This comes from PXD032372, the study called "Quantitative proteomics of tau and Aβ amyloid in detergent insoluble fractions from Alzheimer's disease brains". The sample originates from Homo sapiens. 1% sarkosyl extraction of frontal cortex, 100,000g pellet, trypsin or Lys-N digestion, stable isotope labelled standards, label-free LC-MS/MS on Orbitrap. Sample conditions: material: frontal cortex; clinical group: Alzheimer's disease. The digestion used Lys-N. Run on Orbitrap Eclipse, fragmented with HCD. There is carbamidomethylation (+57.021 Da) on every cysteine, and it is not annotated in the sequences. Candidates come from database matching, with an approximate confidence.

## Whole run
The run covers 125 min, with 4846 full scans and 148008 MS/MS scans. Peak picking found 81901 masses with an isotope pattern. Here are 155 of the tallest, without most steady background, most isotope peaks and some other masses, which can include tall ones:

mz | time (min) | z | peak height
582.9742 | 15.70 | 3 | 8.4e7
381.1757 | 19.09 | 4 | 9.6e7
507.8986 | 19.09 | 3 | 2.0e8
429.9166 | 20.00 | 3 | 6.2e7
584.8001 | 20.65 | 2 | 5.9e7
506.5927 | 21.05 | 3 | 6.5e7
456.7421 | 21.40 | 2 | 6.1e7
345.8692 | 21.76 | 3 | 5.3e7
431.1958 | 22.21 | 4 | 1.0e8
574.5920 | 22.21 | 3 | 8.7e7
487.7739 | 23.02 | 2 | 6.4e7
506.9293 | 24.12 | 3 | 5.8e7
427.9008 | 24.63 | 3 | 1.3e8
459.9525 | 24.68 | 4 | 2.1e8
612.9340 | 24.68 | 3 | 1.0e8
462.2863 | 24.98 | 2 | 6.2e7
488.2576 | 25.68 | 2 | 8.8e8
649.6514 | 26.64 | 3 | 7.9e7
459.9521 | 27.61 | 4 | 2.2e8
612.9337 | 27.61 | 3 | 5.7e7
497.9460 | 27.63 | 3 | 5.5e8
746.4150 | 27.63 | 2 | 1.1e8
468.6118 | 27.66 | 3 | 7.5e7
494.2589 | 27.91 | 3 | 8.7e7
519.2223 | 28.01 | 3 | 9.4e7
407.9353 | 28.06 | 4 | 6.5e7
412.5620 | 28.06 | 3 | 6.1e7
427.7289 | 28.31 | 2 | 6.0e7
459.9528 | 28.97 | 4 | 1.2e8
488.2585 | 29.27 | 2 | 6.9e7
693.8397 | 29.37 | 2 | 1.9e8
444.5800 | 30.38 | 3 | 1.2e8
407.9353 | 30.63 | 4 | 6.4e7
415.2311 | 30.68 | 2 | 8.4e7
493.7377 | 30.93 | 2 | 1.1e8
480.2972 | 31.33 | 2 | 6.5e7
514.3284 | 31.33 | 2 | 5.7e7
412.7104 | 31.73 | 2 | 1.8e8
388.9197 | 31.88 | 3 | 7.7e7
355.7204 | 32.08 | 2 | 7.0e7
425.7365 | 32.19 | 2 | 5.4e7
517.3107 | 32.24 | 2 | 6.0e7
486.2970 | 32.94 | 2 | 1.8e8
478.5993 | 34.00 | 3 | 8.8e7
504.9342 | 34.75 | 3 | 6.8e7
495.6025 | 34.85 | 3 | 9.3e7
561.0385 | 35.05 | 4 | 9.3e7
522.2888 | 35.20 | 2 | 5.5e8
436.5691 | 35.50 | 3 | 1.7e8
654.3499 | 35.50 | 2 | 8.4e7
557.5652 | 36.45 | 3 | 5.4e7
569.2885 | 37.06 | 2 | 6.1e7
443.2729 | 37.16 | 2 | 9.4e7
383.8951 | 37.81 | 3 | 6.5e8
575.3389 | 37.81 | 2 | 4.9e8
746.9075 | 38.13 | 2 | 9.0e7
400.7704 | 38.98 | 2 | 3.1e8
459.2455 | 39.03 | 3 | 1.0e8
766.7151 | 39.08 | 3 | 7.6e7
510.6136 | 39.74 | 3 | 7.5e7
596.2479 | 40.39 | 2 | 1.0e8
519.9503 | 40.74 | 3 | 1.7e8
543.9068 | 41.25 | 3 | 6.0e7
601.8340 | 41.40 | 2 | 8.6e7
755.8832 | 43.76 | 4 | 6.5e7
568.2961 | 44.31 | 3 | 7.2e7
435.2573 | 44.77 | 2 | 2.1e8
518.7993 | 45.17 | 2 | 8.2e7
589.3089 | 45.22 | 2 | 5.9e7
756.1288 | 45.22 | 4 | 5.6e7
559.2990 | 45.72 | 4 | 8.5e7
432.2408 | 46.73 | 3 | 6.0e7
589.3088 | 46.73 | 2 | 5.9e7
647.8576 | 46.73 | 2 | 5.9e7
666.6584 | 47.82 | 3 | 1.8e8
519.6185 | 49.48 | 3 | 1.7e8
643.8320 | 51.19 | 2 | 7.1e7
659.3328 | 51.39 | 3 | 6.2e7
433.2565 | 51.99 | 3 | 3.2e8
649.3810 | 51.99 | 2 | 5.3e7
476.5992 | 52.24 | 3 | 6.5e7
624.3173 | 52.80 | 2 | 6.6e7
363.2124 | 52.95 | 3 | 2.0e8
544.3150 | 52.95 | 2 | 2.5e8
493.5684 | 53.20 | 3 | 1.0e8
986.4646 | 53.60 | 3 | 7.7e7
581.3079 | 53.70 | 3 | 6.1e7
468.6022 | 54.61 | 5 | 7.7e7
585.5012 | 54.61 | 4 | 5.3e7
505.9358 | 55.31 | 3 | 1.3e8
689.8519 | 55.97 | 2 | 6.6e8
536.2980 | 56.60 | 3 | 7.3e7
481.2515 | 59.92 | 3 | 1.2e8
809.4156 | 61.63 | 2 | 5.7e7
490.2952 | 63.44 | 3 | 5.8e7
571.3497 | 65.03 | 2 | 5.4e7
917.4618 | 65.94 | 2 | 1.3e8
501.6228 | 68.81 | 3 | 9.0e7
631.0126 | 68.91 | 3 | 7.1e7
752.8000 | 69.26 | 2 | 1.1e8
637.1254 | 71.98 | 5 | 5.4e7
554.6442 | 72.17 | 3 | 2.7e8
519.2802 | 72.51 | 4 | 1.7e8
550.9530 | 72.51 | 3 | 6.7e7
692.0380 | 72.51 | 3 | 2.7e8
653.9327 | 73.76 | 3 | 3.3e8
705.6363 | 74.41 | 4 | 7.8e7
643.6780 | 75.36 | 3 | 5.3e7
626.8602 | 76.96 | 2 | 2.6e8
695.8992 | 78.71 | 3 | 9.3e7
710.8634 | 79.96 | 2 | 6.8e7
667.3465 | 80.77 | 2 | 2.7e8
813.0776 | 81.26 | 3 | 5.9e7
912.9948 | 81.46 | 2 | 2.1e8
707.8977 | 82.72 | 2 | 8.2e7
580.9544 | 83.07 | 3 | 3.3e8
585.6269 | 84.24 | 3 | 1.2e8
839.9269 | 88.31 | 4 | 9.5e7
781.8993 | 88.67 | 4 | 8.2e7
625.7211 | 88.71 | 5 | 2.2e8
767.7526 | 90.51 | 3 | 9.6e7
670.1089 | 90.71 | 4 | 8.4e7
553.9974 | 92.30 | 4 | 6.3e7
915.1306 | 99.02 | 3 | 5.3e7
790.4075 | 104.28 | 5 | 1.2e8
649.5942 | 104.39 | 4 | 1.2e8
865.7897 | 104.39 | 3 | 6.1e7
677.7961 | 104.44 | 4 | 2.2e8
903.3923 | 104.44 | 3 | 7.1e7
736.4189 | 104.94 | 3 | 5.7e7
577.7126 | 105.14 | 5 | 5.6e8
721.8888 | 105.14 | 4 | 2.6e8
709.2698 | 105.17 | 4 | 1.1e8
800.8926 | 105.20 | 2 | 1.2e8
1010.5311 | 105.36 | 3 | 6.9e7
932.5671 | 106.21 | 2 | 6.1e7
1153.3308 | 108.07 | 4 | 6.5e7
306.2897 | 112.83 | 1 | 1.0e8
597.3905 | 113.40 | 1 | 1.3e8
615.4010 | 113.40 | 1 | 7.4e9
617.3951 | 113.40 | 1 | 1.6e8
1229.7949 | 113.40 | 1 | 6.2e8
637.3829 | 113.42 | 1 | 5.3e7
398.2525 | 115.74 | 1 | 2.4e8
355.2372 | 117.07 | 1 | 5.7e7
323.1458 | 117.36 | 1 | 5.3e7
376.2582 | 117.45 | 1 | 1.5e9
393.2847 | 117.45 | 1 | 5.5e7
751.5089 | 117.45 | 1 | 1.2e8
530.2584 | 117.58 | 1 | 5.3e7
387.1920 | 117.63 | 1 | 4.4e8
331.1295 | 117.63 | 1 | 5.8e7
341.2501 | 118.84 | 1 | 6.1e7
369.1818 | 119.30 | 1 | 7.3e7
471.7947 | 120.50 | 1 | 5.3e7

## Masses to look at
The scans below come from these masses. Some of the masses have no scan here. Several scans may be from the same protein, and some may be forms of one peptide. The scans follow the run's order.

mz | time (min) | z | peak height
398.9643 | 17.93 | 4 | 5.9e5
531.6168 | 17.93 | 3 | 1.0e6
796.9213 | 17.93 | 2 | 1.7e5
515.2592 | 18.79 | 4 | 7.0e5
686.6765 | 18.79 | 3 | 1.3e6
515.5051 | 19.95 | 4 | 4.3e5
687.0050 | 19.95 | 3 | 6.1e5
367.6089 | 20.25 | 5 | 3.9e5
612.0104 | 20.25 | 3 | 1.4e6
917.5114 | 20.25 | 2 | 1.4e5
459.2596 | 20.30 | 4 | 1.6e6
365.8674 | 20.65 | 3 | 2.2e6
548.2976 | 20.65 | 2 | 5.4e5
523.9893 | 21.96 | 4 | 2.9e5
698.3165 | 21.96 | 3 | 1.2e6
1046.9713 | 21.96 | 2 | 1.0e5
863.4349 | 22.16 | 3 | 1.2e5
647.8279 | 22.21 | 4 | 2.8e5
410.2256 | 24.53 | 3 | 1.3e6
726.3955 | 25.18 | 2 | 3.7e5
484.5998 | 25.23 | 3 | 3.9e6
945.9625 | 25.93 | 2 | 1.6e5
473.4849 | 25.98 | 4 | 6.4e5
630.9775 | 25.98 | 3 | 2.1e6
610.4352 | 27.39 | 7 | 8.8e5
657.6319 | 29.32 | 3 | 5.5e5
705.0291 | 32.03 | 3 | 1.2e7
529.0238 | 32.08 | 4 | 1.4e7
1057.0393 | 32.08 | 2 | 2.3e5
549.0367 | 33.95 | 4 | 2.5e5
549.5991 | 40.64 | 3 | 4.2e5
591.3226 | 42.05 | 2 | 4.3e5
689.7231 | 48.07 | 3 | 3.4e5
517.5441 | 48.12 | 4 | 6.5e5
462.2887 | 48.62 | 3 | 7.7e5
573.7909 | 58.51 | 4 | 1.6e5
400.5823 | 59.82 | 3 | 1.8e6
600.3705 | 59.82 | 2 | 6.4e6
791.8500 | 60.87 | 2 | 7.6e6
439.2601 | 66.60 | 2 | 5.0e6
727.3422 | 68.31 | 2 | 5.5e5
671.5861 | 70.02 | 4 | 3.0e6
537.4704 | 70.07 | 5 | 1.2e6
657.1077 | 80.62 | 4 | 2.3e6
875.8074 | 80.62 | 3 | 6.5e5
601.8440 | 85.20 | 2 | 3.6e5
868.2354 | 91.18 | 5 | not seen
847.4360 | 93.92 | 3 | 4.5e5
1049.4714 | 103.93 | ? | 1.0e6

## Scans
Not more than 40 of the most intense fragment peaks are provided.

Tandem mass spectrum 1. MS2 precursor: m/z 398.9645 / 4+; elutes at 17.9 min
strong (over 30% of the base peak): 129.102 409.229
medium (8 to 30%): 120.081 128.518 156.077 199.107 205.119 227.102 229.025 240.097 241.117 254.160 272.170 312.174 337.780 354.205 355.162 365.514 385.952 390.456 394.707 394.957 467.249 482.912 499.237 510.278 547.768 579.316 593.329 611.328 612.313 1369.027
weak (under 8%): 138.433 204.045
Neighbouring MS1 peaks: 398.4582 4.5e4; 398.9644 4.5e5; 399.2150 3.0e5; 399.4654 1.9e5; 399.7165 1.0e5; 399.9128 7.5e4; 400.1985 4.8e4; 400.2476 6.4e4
ID: KELKPEQETTPRH, probability 99%
Fragment assignments:
y1	156.077
internal TP	199.107
y3++	205.119
internal PE	227.102
b2-NH3	241.117
internal PR	254.160
y2	312.174
b3-NH3	354.205
internal PEQ	355.162
y9+++	365.514
p-NH3++++	394.707
p-NH3++++ isotope	394.957
y3	409.229
y8++	499.237
y4	510.278
y9++	547.768
y5	611.328

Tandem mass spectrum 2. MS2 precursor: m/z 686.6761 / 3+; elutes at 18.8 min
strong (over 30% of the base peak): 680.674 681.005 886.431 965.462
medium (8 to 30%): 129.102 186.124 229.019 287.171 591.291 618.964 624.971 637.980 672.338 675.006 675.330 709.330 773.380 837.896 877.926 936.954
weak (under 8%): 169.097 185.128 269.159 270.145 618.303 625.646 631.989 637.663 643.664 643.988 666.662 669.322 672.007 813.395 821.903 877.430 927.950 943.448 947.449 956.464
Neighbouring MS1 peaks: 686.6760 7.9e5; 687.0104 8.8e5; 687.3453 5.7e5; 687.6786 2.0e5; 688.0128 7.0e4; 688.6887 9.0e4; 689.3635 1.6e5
ID: KGTPEKANERAGLREGSEE, probability 90%
Fragment assignments:
b2-NH3	169.097
b2	186.124
b3-H2O	269.159
b3-NH3	270.145
b3	287.171
y16+++	591.291
y17+++	624.971
internal PEKANE	669.322
p-H2O+++	680.674
p-NH3+++	681.005
y13++	709.330
y14++	773.380
y15++	837.896
y16-H2O++	877.430
y16-NH3++	877.926
y16++	886.431
y17-H2O++	927.950
y17++	936.954
y9	947.449
y18-H2O++	956.464
y18++	965.462

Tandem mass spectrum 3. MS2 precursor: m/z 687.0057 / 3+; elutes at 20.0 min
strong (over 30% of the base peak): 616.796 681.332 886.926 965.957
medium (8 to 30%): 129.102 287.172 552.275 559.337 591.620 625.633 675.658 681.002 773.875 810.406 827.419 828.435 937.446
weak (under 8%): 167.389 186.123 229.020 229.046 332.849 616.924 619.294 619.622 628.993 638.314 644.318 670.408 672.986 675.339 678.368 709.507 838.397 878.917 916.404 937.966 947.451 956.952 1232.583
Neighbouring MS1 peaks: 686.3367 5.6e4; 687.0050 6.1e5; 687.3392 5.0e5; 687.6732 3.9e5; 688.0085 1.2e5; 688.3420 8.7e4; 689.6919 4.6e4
Relative to scan 2, the neutral mass is about 0.99 Da heavier. The peaks in common include scan 2's b2 and b3. Shifted by that mass, divided by the ion's charge: that scan's y14++ to 773.875, y15++ to 838.397, y16++ to 886.926, y16+++ to 591.620, y17++ to 937.446.
ID: KGTPEKAN[Deamidated]ERAGLREGSEE, probability 90%
Fragment assignments:
b2	186.123
b3	287.172
y10++	552.275
y16+++	591.620
y11++	616.796
p-H2O+++	681.002
p-NH3+++	681.332
y14++	773.875
b8	827.419
y15++	838.397
y16++	886.926
y17++	937.446
y18-H2O++	956.952
y18++	965.957
y11	1232.583

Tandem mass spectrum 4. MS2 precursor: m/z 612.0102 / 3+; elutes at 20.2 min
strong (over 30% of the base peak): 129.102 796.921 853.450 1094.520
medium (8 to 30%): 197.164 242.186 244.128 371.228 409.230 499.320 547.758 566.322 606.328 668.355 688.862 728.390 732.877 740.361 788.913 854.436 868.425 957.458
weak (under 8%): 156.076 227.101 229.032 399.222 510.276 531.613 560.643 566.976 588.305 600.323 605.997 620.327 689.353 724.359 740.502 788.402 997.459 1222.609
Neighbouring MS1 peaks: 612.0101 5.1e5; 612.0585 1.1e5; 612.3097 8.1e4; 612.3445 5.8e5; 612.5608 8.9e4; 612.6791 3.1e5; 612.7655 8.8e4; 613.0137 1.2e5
Relative to scan 1, this peptide measures about 241.18 Da heavier. Recurring here: scan 1's y1, y3, y4 and y9++.
ID: KIKELKPEQETTPRH, probability 99%
Fragment assignments:
y1	156.076
internal PE	227.101
b2	242.186
internal IKE	371.228
y3	409.230
b4	499.320
y4	510.276
y13+++	531.613
y9++	547.758
p-H2O+++	605.997
p-NH3+++	606.328
y11++	668.355
y12-NH3++	724.359
y12++	732.877
y6	740.361
b6	740.502
y13-NH3++	788.402
y13++	796.921
y14++	853.450
y7	868.425
y8	997.459
y9	1094.520
y10	1222.609

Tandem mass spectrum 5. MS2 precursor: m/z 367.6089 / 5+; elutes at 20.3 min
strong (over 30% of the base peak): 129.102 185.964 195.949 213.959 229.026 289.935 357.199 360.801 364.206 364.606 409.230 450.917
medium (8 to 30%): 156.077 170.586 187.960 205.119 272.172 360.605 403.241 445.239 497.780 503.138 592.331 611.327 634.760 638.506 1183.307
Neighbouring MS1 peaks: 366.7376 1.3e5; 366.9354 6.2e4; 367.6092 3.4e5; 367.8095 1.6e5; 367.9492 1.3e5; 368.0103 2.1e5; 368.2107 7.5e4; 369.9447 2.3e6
Relative to scan 1, the neutral mass is about 241.18 Da heavier. The peaks in common include scan 1's y1, y3, y3++ and y5.
ID: KIKELKPEQETTPRH, probability 60%
Fragment assignments:
y1	156.077
y3++	205.119
p-NH3^5	364.206
y3	409.230
y5	611.327

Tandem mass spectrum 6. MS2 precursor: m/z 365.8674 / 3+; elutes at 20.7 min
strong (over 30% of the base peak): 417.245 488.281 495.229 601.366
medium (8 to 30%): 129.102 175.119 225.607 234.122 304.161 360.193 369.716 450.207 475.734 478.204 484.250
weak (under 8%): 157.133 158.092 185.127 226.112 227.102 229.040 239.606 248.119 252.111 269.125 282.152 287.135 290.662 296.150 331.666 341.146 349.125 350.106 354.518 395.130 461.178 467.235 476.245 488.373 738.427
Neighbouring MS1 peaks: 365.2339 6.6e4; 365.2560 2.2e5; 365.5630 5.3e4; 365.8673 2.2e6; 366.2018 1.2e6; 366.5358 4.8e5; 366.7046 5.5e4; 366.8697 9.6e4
ID: KDNHLAIER, probability 99%
Fragment assignments:
internal LA-CO	157.133
y1-NH3	158.092
y1	175.119
internal LA	185.127
b2-NH3	227.102
b4-NH3++	239.606
b4++	248.119
internal NH	252.111
y2-NH3	287.135
b5-NH3++	296.150
y2	304.161
b6-NH3++	331.666
b3-NH3	341.146
p-NH3+++	360.193
y6++	369.716
y3	417.245
a4	467.235
y8-NH3++	475.734
b4-NH3	478.204
y8++	484.250
y4	488.281
b4	495.229
y5	601.366
y6	738.427

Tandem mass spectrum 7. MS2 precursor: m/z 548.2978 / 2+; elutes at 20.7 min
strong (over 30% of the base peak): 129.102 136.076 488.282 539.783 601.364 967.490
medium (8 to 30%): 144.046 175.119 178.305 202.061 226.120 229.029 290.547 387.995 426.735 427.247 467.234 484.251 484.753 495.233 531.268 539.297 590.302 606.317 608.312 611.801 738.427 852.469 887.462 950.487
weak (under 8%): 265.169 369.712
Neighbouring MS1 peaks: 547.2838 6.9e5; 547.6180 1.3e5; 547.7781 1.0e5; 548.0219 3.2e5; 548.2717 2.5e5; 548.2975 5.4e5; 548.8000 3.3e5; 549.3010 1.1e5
Same neutral mass as scan 6, in a different charge state and at about the same time. Shared peaks include that scan's b4, y1, y4, y5, y6, y6++ and y8++.
ID: KDNHLAIER, probability 99%
Fragment assignments:
y1	175.119
b2-H2O	226.120
y6++	369.712
y7++	426.735
a4	467.234
y8++	484.251
y8++ isotope	484.753
y4	488.282
b4	495.233
p-H2O++	539.297
p-NH3++	539.783
b5-H2O	590.302
y5	601.364
b5	608.312
y6	738.427
y7	852.469
y8	967.490

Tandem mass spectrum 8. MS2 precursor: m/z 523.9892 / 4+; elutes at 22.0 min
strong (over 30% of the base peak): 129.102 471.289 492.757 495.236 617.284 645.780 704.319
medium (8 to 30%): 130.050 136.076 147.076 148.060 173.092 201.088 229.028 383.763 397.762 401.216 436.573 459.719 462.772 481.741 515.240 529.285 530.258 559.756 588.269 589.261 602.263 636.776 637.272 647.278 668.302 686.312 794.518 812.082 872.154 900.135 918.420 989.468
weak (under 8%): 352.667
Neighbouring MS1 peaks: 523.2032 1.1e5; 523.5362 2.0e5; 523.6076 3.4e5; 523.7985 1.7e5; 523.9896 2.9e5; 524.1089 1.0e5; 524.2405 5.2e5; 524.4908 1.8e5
ID: KEDRSASSGAEGDVSSEREP, probability 90%
Fragment assignments:
internal AE-CO	173.092
internal AE	201.088
y6++	352.667
y3	401.216
b9++	459.719
b10++	495.236
y4	530.258
b11++	559.756
b12++	588.269
y5	617.284
b13-H2O++	636.776
b13-NH3++	637.272
b13++	645.780
y6-H2O	686.312
y6	704.319
b9	918.420
b10	989.468

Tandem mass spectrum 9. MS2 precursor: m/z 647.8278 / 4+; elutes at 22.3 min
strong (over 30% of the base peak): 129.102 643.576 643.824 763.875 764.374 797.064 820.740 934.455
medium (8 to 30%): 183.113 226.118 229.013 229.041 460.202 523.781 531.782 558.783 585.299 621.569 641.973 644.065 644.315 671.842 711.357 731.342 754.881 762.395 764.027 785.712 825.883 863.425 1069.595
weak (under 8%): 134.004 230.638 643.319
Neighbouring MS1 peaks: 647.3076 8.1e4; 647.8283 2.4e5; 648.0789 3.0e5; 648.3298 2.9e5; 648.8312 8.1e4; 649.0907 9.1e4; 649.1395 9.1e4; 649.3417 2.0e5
ID: KAVVYRETDPSPEERDKKPQES, probability 90%
Fragment assignments:
b2-NH3	183.113
internal PQ	226.118
y4	460.202
b9++	531.782
y9++	558.783
p-H2O++++	643.319
p-NH3++++	643.576
p-NH3++++ isotope	643.824
y11++	671.842
y13-H2O++	754.881
y13++	763.875
y19+++	764.027
y13++ isotope	764.374
y20+++	797.064
y21+++	820.740

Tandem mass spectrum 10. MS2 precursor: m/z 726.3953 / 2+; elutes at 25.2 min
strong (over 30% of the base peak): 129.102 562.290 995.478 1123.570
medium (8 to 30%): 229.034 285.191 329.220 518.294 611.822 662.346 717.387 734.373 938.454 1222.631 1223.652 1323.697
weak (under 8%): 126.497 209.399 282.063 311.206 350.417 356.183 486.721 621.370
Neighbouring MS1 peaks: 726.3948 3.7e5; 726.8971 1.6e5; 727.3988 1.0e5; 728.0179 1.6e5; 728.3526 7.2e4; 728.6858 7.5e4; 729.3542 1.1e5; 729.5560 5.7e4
ID: KTVKGGFSETRIE, probability 99%
Fragment assignments:
internal VKG	285.191
b3-H2O	311.206
b3	329.220
y4	518.294
y10++	562.290
y11++	611.822
y12++	662.346
p-H2O++	717.387
y6	734.373
y8	938.454
y9	995.478
y10	1123.570
y11	1222.631
y12	1323.697

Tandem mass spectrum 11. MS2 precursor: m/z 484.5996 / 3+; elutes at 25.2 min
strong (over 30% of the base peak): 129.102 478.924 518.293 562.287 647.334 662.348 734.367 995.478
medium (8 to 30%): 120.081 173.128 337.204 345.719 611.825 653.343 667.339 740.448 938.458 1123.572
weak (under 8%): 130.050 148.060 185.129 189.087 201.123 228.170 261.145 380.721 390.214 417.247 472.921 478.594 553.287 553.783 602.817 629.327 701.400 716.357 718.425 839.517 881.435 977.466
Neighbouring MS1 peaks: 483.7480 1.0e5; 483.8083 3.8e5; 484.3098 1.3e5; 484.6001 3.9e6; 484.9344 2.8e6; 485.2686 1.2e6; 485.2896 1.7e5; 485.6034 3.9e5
Same neutral mass as scan 10, at another charge and at about the same time. The peaks in common include scan 10's y4, y6, y8, y9, y10, y10++, y11++ and y12++.
ID: KTVKGGFSETRIE, probability 99%
Fragment assignments:
Imm-F	120.081
y1-H2O	130.050
y1	148.060
internal TV-CO	173.128
internal TV	201.123
internal VK	228.170
y2	261.145
internal KGGF	390.214
y3	417.247
p-H2O+++	478.594
p-NH3+++	478.924
y4	518.293
y10-H2O++	553.287
y10++	562.287
y11-H2O++	602.817
y11++	611.825
y5-H2O	629.327
y5	647.334
y12-H2O++	653.343
y12++	662.348
b7-NH3	701.400
y6-H2O	716.357
b7	718.425
y6	734.367
y7	881.435
y8	938.458
y9-H2O	977.466
y9	995.478
y10	1123.572

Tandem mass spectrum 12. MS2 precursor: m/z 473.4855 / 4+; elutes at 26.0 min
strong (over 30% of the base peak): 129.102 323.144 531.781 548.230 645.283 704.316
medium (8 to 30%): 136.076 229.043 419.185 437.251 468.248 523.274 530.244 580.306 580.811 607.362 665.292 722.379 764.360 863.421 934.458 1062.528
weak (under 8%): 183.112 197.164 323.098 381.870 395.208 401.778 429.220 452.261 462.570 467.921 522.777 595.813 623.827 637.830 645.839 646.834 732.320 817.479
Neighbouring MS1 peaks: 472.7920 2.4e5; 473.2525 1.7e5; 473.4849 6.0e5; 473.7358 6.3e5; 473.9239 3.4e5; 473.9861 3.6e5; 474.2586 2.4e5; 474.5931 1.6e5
ID: KAVVYRETDPSPEERD, probability 90%
Fragment assignments:
Imm-Y	136.076
b2-NH3	183.112
y5++	323.144
y3	419.185
b9-H2O++	522.777
b9-NH3++	523.274
b9++	531.781
y4	548.230
b10++	580.306
b10++ isotope	580.811
b11++	623.827
y5	645.283
y6	732.320

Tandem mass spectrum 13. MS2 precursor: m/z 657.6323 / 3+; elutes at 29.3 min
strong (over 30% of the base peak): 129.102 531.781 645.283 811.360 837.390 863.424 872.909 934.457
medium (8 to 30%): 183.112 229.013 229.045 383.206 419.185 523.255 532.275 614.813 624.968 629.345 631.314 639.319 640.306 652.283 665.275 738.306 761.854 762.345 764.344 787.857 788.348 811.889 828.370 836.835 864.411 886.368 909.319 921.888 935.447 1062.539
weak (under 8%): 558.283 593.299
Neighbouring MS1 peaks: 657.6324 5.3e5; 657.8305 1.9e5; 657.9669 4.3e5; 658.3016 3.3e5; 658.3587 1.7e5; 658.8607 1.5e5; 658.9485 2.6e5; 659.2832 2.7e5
Against scan 12, this peptide measures about 79.96 Da heavier. Shared peaks include scan 12's b9++, y3 and y5.
ID: KAVVYRETDPS[Phospho]PEERD, probability 90%
Fragment assignments:
b2-NH3	183.112
y3	419.185
b9-NH3++	523.255
b9++	531.781
b11-H3PO4++	614.813
p-H3PO4+++	624.968
y5	645.283
y12-H3PO4++	738.306
y13-H3PO4++	787.857
y7-H3PO4	811.360
y13++	836.835
y14-H3PO4++	837.390
y15-H3PO4++	872.909
y14++	886.368
y7	909.319
y15++	921.888
b9	1062.539

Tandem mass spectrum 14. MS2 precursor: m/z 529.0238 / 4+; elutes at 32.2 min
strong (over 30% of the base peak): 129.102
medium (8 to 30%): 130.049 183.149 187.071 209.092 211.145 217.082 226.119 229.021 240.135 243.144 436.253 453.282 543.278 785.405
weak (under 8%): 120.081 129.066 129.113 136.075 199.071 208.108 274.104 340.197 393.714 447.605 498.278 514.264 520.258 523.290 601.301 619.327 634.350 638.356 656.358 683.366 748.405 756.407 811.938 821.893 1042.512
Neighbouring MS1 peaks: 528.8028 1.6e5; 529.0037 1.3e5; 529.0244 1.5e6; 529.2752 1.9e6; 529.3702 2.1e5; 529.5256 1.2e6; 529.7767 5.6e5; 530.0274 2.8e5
ID: KNPLPSKETIEQEKQAGES, probability 90%
Fragment assignments:
y2-H2O	217.082
b2-NH3	226.119
b2	243.144
y3-H2O	274.104
b3	340.197
b4-NH3	436.253
b4	453.282
b9++	498.278
internal QEKQ	514.264
internal PSKET	543.278
internal PSKETI	656.358
b12++	683.366
b14++	811.938
y15-H2O++	821.893

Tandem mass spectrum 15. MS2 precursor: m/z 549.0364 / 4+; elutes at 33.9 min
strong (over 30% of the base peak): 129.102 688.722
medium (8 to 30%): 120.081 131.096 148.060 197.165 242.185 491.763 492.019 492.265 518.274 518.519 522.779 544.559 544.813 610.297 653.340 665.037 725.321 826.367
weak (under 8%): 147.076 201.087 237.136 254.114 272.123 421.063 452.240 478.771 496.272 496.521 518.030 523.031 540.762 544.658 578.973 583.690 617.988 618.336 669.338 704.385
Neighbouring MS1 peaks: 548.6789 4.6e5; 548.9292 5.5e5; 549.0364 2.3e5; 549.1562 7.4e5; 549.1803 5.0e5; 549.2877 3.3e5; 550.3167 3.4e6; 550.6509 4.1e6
ID: KKPKLPEGRFDAPEDSHLE, probability 60%; or KMEAEKITRTASKNSAADLE, probability 5%
Different peptides fit this precursor.
Fragment assignments (top candidate):
Imm-F	120.081
b2++	129.102
y1	148.060
y7	826.367

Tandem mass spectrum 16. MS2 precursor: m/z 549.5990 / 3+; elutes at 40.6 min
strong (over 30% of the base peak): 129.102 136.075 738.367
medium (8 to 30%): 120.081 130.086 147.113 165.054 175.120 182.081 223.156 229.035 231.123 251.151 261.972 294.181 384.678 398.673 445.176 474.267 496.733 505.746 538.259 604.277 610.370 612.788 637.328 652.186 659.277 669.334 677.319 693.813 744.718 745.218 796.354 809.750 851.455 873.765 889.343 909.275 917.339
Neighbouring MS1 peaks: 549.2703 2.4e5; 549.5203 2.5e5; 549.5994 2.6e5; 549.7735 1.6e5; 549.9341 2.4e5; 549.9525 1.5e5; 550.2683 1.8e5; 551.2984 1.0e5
ID: KDCPTGHLTVDEFK, probability 99%
Fragment assignments:
Imm-F	120.081
y1-H2O	129.102
y1-NH3	130.086
y1	147.113
y2	294.181
b7++	398.673
b9-H2O++	496.733
b9++	505.746
y4	538.259
b11-NH3++	604.277
b11++	612.788
y5	637.328
b6	659.277
b12++	677.319
y12-NH3++	693.813
y6	738.367
b7	796.354
y7	851.455

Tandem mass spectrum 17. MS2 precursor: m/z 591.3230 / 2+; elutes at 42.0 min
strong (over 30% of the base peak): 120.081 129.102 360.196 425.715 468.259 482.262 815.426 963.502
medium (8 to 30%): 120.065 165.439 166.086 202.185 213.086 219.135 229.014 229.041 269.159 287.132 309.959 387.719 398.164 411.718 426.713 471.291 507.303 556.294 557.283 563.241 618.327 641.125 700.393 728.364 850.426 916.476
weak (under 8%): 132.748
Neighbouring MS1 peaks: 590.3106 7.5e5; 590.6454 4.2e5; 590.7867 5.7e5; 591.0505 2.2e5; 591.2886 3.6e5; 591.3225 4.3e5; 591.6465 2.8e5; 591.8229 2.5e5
ID: KLQHPDMLVT, probability 98%
Fragment assignments:
y1	120.065
y2	219.135
b6++	360.196
b7++	425.715
b8++	482.262
b4	507.303
b7	850.426
b8	963.502

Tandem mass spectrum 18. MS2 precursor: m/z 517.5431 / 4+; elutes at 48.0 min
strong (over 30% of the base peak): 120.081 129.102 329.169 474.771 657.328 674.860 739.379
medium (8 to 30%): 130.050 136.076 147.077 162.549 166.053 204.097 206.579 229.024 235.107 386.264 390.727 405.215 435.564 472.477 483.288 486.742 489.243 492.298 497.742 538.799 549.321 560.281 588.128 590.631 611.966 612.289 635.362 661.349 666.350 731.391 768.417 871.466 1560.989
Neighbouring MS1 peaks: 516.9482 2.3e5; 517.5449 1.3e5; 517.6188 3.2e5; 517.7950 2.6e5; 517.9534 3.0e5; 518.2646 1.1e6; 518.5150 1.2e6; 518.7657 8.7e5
ID: KLKSELVANNVTLPAGEQR, probability 90%
Fragment assignments:
y6++	329.169
b9-H2O++	483.288
y4	489.243
b9++	492.298
b10++	549.321
y5	560.281
y6	657.328
y8	871.466

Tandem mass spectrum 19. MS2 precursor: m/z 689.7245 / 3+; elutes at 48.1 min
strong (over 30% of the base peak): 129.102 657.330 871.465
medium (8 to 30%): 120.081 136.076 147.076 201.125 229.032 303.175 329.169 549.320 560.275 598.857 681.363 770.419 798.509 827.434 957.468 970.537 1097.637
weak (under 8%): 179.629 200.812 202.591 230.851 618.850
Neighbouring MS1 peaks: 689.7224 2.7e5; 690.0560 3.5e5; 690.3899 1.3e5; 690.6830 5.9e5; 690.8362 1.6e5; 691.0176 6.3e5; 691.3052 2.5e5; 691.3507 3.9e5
The same neutral mass as scan 18, in a different charge state and at about the same time. Shared peaks include that scan's b10++, y5, y6, y6++ and y8.
ID: KLKSELVANNVTLPAGEQR, probability 90%
Fragment assignments:
internal VT	201.125
y2	303.175
y6++	329.169
b10++	549.320
y5	560.275
b11++	598.857
y6	657.330
y7	770.419
b7	798.509
y8	871.465
y9	970.537
b10	1097.637

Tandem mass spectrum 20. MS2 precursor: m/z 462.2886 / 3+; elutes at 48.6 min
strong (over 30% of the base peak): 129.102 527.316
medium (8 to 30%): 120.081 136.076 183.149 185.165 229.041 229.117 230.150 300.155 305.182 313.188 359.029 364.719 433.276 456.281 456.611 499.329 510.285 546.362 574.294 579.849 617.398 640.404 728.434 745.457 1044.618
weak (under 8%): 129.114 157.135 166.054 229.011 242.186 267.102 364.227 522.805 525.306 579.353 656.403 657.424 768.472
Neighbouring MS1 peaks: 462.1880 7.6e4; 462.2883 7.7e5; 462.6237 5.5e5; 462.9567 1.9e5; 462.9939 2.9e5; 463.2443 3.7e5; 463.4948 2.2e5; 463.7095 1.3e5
ID: KVLDALQAIKTKG, probability 99%
Fragment assignments:
internal LD	229.117
internal KT	230.150
internal IK	242.186
internal LDA	300.155
y3	305.182
internal ALQ	313.188
y7-H2O++	364.227
y7-NH3++	364.719
y4	433.276
b4	456.281
p-NH3+++	456.611
y10++	522.805
b5	527.316
y5	546.362
y11++	579.353
y6	617.398
b6	640.404
y7-NH3	728.434
y7	745.457
b7	768.472
y10	1044.618

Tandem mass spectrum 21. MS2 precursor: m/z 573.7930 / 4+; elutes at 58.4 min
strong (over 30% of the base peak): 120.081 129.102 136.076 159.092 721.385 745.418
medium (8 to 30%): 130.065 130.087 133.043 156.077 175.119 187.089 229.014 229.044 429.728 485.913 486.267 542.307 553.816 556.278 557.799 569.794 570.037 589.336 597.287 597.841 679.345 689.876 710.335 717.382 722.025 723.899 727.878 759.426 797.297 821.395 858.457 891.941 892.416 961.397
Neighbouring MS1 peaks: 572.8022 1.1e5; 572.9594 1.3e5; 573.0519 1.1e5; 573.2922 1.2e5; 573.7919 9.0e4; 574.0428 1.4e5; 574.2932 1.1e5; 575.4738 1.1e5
ID: KTYRGMTPGEAEIHFLENAK, probability 90%
Fragment assignments:
Imm-F	120.081
y1-H2O	129.102
y1-NH3	130.087
Imm-Y	136.076
y7++	429.728
y8++	486.267
internal PGEAEI	597.287
y12++	679.345
y6	721.385
y19+++	722.025
y13++	727.878
b7-NH3	821.395
y7	858.457

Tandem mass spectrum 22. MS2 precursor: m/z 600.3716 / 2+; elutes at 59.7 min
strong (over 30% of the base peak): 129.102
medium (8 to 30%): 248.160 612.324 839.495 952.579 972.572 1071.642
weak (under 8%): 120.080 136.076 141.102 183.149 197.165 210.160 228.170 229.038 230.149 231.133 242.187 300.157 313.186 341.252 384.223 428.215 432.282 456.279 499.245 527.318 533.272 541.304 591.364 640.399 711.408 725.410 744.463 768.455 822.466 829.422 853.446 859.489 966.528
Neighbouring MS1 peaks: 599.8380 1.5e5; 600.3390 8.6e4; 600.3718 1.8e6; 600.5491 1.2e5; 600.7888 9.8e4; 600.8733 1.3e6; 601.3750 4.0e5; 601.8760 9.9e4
Against scan 20, this peptide measures about 185.12 Da lighter. Shared peaks include scan 20's b4, b5, b6 and b7. Moved by the same mass: that scan's y4 to 248.160 (y2 here), y6 to 432.282 (y4 here), y10 to 859.489 (y8 here).
ID: KVLDALQAIKT, probability 99%
Fragment assignments:
b2-H2O	210.160
b2	228.170
y2-H2O	230.149
y2-NH3	231.133
internal IK	242.187
y2	248.160
internal LDA	300.157
internal ALQ	313.186
b3	341.252
internal ALQA	384.223
internal DALQ	428.215
y4	432.282
b4	456.279
b5	527.318
p-H2O++	591.364
b6	640.399
y7	744.463
b7	768.455
b8-NH3	822.466
b8	839.495
y8	859.489
b9	952.579
y9	972.572
y10	1071.642

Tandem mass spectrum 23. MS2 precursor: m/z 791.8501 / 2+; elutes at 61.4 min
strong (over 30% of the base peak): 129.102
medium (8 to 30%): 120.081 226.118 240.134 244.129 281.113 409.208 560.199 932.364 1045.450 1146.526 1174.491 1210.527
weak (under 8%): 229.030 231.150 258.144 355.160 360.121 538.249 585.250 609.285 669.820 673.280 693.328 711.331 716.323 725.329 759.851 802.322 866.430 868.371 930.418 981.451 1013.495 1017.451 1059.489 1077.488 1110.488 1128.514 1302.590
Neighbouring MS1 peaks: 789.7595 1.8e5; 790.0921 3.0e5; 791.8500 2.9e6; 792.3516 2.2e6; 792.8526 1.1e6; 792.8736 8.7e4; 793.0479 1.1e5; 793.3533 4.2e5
ID: [Acetyl]-SDKPDM[Oxidation]AEIEKFD, probability 99%
Fragment assignments:
Imm-F	120.081
y2	281.113
b3-H2O	355.160
internal PDM[Oxidation]	360.121
y3	409.208
y4	538.249
internal PDM[Oxidation]AE	560.199
b5	585.250
y11++	669.820
internal PDM[Oxidation]AEI	673.280
b12-H2O++	716.323
b12++	725.329
p-CH4SO++	759.851
b8-CH4SO	868.371
b8	932.364
b9-CH4SO	981.451
a9	1017.451
b9	1045.450
b10-CH4SO	1110.488
y10-CH4SO	1146.526
b10	1174.491
y10	1210.527
b11	1302.590

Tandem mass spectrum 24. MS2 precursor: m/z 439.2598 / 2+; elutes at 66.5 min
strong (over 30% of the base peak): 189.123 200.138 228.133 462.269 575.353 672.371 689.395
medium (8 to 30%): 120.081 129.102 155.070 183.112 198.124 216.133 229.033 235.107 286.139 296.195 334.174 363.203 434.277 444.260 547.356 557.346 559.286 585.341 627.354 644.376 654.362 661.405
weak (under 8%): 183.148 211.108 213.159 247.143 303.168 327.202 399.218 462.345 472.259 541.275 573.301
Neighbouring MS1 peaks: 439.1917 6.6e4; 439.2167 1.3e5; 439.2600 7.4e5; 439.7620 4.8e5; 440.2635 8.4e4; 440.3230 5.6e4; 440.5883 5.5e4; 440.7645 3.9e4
ID: KSFVLNLG, probability 99%
Fragment assignments:
Imm-F	120.081
y2	189.123
b2-H2O	198.124
internal LN-CO	200.138
internal VL	213.159
b2	216.133
internal LN	228.133
internal SF	235.107
internal FV	247.143
y3-NH3	286.139
y3	303.168
internal VLN	327.202
internal SFV	334.174
b3	363.203
y4-NH3	399.218
a4	434.277
b4-H2O	444.260
b4	462.269
a5	547.356
b5-H2O	557.346
b5	575.353
a6	661.405
b6-NH3	672.371
b6	689.395

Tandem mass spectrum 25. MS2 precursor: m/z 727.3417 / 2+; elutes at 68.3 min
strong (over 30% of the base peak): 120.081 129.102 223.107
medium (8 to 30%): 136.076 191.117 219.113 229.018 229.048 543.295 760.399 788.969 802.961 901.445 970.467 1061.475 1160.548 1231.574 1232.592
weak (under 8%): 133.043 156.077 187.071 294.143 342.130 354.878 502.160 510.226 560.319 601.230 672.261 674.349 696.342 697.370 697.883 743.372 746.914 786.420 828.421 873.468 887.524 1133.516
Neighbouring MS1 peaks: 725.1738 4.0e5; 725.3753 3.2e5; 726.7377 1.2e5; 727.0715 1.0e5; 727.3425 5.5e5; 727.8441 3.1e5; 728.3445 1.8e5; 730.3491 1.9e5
ID: KVFANPEDCVAFG, probability 99%
Fragment assignments:
Imm-F	120.081
Imm-C(cam)	133.043
internal FA-CO	191.117
internal FA	219.113
y2	223.107
y3	294.143
internal PED	342.130
internal PEDC	502.160
b5-NH3	543.295
b5	560.319
internal PEDCV	601.230
b7	786.420
b8	901.445
b9	1061.475
b10	1160.548
b11	1231.574

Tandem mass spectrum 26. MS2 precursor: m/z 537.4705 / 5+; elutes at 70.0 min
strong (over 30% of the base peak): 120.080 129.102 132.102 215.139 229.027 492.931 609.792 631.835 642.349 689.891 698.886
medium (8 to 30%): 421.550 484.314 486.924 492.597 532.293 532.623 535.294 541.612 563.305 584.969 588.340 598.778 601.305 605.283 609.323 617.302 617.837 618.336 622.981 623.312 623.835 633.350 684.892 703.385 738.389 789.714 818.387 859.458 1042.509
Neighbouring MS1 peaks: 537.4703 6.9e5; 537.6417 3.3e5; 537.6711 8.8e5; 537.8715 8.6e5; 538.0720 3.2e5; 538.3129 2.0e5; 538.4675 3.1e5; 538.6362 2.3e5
ID: KEIINVGHSFHVNFEDNDNRSVL, probability 90%
Fragment assignments:
Imm-F	120.080
y1	132.102
b4	484.314
b13+++	492.597
b13+++ isotope	492.931
b14+++	541.612
b10++	563.305
y5	588.340
b16+++	622.981
b11-NH3++	623.312
b11++	631.835
y6	703.385
b13++	738.389
b21+++	818.387

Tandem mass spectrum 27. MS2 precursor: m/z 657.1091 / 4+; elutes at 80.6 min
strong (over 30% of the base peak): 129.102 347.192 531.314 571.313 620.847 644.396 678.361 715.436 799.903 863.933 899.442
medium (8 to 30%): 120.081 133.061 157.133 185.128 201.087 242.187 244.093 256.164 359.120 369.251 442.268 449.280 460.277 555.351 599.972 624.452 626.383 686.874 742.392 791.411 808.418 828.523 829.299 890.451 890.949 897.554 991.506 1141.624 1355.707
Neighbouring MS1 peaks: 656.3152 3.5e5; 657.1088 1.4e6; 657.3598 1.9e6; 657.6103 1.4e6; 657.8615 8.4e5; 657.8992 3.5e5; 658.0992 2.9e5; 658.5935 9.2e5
ID: KRIIITGDEDVDQDQALALAIKEA, probability 99%
Fragment assignments:
internal AL-CO	157.133
internal AL	185.128
y2-H2O	201.087
internal IK	242.187
internal DQ	244.093
internal ALA	256.164
y3	347.192
internal DQD	359.120
internal ALAL	369.251
y4-H2O	442.268
b8++	449.280
y4	460.277
y5	531.314
b10++	571.313
b16+++	599.972
b11++	620.847
b5	624.452
y6-H2O	626.383
y6	644.396
b12++	678.361
y7	715.436
b13++	742.392
y15-H2O++	791.411
b14++	799.903
y8	828.523
b15++	863.933
b16-H2O++	890.451
b16-NH3++	890.949
b8	897.554
b16++	899.442
b18++	991.506
b10	1141.624
b12	1355.707

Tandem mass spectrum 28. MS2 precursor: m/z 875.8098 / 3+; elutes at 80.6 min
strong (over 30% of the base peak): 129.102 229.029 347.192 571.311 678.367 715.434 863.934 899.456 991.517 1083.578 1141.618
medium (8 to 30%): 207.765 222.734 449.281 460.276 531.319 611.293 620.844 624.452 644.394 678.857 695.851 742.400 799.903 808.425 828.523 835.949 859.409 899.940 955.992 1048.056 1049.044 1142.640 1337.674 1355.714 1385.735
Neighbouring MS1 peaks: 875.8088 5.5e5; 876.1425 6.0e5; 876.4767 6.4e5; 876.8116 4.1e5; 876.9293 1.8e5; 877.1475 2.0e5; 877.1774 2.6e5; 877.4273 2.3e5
The same neutral mass as scan 27, in a different charge state and at about the same time. Shared peaks include that scan's b16++, b18++, y3, y4, y5, y6, y7 and y8.
ID: KRIIITGDEDVDQDQALALAIKEA, probability 99%
Fragment assignments:
y3	347.192
b8++	449.281
y4	460.276
y5	531.319
b10++	571.311
b11++	620.844
b5	624.452
y6	644.394
b12++	678.367
y7	715.434
b13++	742.400
b14++	799.903
y8	828.523
b15++	863.934
b16++	899.456
b17++	955.992
b18++	991.517
b19++	1048.056
b20++	1083.578
b10	1141.618
y11	1142.640
b12	1355.714
y13	1385.735

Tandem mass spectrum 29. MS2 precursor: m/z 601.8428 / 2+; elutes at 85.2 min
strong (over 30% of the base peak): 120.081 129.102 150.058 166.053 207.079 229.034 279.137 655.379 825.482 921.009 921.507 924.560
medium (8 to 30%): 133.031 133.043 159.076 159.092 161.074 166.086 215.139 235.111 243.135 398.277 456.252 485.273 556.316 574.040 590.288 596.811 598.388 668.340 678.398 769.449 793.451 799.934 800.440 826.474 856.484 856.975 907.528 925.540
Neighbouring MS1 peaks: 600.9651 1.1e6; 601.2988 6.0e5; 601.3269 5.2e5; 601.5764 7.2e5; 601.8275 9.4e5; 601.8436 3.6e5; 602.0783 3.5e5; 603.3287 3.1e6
ID: KADGLAVIGVLM[Oxidation], probability 99%
Fragment assignments:
y1	166.053
y2-CH4SO	215.139
y2	279.137
b5	485.273
b6	556.316
b7	655.379
b9	825.482
b10-NH3	907.528
b10	924.560

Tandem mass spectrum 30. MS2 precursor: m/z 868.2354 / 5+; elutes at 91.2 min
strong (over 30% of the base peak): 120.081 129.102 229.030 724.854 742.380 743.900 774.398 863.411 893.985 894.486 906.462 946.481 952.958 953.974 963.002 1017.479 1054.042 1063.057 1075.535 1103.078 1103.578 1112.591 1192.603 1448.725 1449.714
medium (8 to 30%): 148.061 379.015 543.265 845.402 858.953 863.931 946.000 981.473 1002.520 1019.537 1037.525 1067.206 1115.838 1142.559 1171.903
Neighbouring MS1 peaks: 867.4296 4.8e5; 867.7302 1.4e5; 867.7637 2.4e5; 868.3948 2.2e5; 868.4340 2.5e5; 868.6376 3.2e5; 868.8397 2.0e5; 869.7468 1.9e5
ID: KESISVSSEQLAQFRSLLSNVEGDNAVPM[Oxidation]QHNNRPTQPL, probability 60%
Fragment assignments:
Imm-F	120.081
y12++	724.854
y13++	774.398
b17++	946.000
y17++	952.958
y18++	1017.479
b19-NH3++	1037.525
b10	1075.535
b20++	1103.078
b20++ isotope	1103.578
y12	1448.725

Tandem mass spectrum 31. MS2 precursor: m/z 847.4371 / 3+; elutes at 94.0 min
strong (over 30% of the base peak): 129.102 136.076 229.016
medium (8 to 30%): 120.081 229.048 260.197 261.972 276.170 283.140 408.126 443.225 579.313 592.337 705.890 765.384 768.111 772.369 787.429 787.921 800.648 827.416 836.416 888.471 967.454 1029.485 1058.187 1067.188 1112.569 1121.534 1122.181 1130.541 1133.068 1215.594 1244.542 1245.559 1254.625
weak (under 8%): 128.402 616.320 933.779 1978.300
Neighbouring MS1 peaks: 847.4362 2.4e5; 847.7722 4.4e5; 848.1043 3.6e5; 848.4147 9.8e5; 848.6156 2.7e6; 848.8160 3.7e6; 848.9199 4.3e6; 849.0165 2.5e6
ID: KFPNRLNLEAINYMAADGDFKI, probability 90%
Fragment assignments:
Imm-F	120.081
Imm-Y	136.076
y2	260.197
b2	276.170
y5	579.313
b10++	592.337
b12++	705.890
y7	765.384
b13++	787.429
y8	836.416
b15++	888.471
y9	967.454
y10	1130.541
y20++	1133.068
y11	1244.542

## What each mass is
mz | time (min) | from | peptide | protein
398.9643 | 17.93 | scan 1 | KELKPEQETTPRH | EPB41L1
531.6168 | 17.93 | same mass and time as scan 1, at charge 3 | KELKPEQETTPRH | EPB41L1
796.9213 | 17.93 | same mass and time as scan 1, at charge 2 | KELKPEQETTPRH | EPB41L1
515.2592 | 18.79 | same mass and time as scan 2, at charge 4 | KGTPEKANERAGLREGSEE | EPB41L1
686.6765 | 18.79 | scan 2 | KGTPEKANERAGLREGSEE | EPB41L1
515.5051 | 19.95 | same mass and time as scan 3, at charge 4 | KGTPEKAN[Deamidated]ERAGLREGSEE | EPB41L1
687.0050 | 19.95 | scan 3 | KGTPEKAN[Deamidated]ERAGLREGSEE | EPB41L1
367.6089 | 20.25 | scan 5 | KIKELKPEQETTPRH (uncertain) | EPB41L1, if the peptide is right
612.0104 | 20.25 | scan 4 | KIKELKPEQETTPRH | EPB41L1
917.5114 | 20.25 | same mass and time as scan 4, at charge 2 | KIKELKPEQETTPRH | EPB41L1
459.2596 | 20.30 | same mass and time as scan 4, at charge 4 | KIKELKPEQETTPRH | EPB41L1
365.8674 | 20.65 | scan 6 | KDNHLAIER | EPB41L1
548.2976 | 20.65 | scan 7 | KDNHLAIER | EPB41L1
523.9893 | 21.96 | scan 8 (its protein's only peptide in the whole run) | KEDRSASSGAEGDVSSEREP | DTD1 (rests on one peptide)
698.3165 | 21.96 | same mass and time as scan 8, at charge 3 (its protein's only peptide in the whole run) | KEDRSASSGAEGDVSSEREP | DTD1 (rests on one peptide)
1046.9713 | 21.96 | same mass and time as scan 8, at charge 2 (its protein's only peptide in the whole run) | KEDRSASSGAEGDVSSEREP | DTD1 (rests on one peptide)
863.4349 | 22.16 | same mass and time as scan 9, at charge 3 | KAVVYRETDPSPEERDKKPQES | EPB41L1
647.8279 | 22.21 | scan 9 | KAVVYRETDPSPEERDKKPQES | EPB41L1
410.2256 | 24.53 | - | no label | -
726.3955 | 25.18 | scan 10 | KTVKGGFSETRIE | EPB41L1
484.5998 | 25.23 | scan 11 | KTVKGGFSETRIE | EPB41L1
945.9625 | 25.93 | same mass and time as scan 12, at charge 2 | KAVVYRETDPSPEERD | EPB41L1
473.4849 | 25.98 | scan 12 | KAVVYRETDPSPEERD | EPB41L1
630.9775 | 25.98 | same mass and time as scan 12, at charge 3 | KAVVYRETDPSPEERD | EPB41L1
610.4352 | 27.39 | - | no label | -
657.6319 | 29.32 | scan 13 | KAVVYRETDPS[Phospho]PEERD | EPB41L1
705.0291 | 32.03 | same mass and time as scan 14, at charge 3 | KNPLPSKETIEQEKQAGES | TMSB4X
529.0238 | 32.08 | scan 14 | KNPLPSKETIEQEKQAGES | TMSB4X
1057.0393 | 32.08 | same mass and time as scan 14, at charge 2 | KNPLPSKETIEQEKQAGES | TMSB4X
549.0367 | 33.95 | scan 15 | KKPKLPEGRFDAPEDSHLE (uncertain) | SDHAF4, if the peptide is right
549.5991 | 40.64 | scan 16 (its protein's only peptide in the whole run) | KDCPTGHLTVDEFK | HPCAL1 (rests on one peptide)
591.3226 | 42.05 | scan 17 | KLQHPDMLVT | EPB41L1
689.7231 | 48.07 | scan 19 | KLKSELVANNVTLPAGEQR | TMPO
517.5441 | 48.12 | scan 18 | KLKSELVANNVTLPAGEQR | TMPO
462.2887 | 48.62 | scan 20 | KVLDALQAIKTKG | CA1
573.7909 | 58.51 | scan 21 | KTYRGMTPGEAEIHFLENAK | EPB41L1
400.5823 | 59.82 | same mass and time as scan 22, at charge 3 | KVLDALQAIKT | CA1
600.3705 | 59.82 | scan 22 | KVLDALQAIKT | CA1
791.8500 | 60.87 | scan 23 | [Acetyl]-SDKPDM[Oxidation]AEIEKFD | TMSB4X
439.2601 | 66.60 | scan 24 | KSFVLNLG | LGALS1
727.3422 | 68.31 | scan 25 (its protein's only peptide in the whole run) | KVFANPEDCVAFG | MGST1 (rests on one peptide)
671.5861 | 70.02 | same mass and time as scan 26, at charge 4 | KEIINVGHSFHVNFEDNDNRSVL | CA1
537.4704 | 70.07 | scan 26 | KEIINVGHSFHVNFEDNDNRSVL | CA1
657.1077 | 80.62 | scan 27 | KRIIITGDEDVDQDQALALAIKEA | EPB41L1
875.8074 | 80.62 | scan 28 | KRIIITGDEDVDQDQALALAIKEA | EPB41L1
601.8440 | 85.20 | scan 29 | KADGLAVIGVLM[Oxidation] | CA1
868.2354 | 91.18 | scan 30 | KESISVSSEQLAQFRSLLSNVEGDNAVPM[Oxidation]QHNNRPTQPL (uncertain) | CA1, if the peptide is right
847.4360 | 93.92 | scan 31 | KFPNRLNLEAINYMAADGDFKI | LGALS1
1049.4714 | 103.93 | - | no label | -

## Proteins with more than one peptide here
- Scans 1, 2, 3, 4, 6, 7, 9, 10, 11, 12, 13, 17, 21, 27 and 28: 10 peptides of Band 4.1-like protein 1 (EPB41L1, Q9H4G0). These scans cover residues 259-278, 478-492, 548-566, 595-603 and 813-881 of its 881 residues. Scan 5 may belong here too.
- Scans 14 and 23: 2 peptides of Thymosin beta-4 (TMSB4X, P62328). These scans cover residues 2-14 and 26-44 of its 44 residues.
- Scans 20, 22, 26 and 29: 4 peptides of Carbonic anhydrase 1 (CA1, P00915). These scans cover residues 58-80, 138-149 and 160-172 of its 261 residues. Scan 30 may belong here too.
- Scans 24 and 31: 2 peptides of Galectin-1 (LGALS1, P09382). These scans cover residues 29-36 and 108-129 of its 135 residues.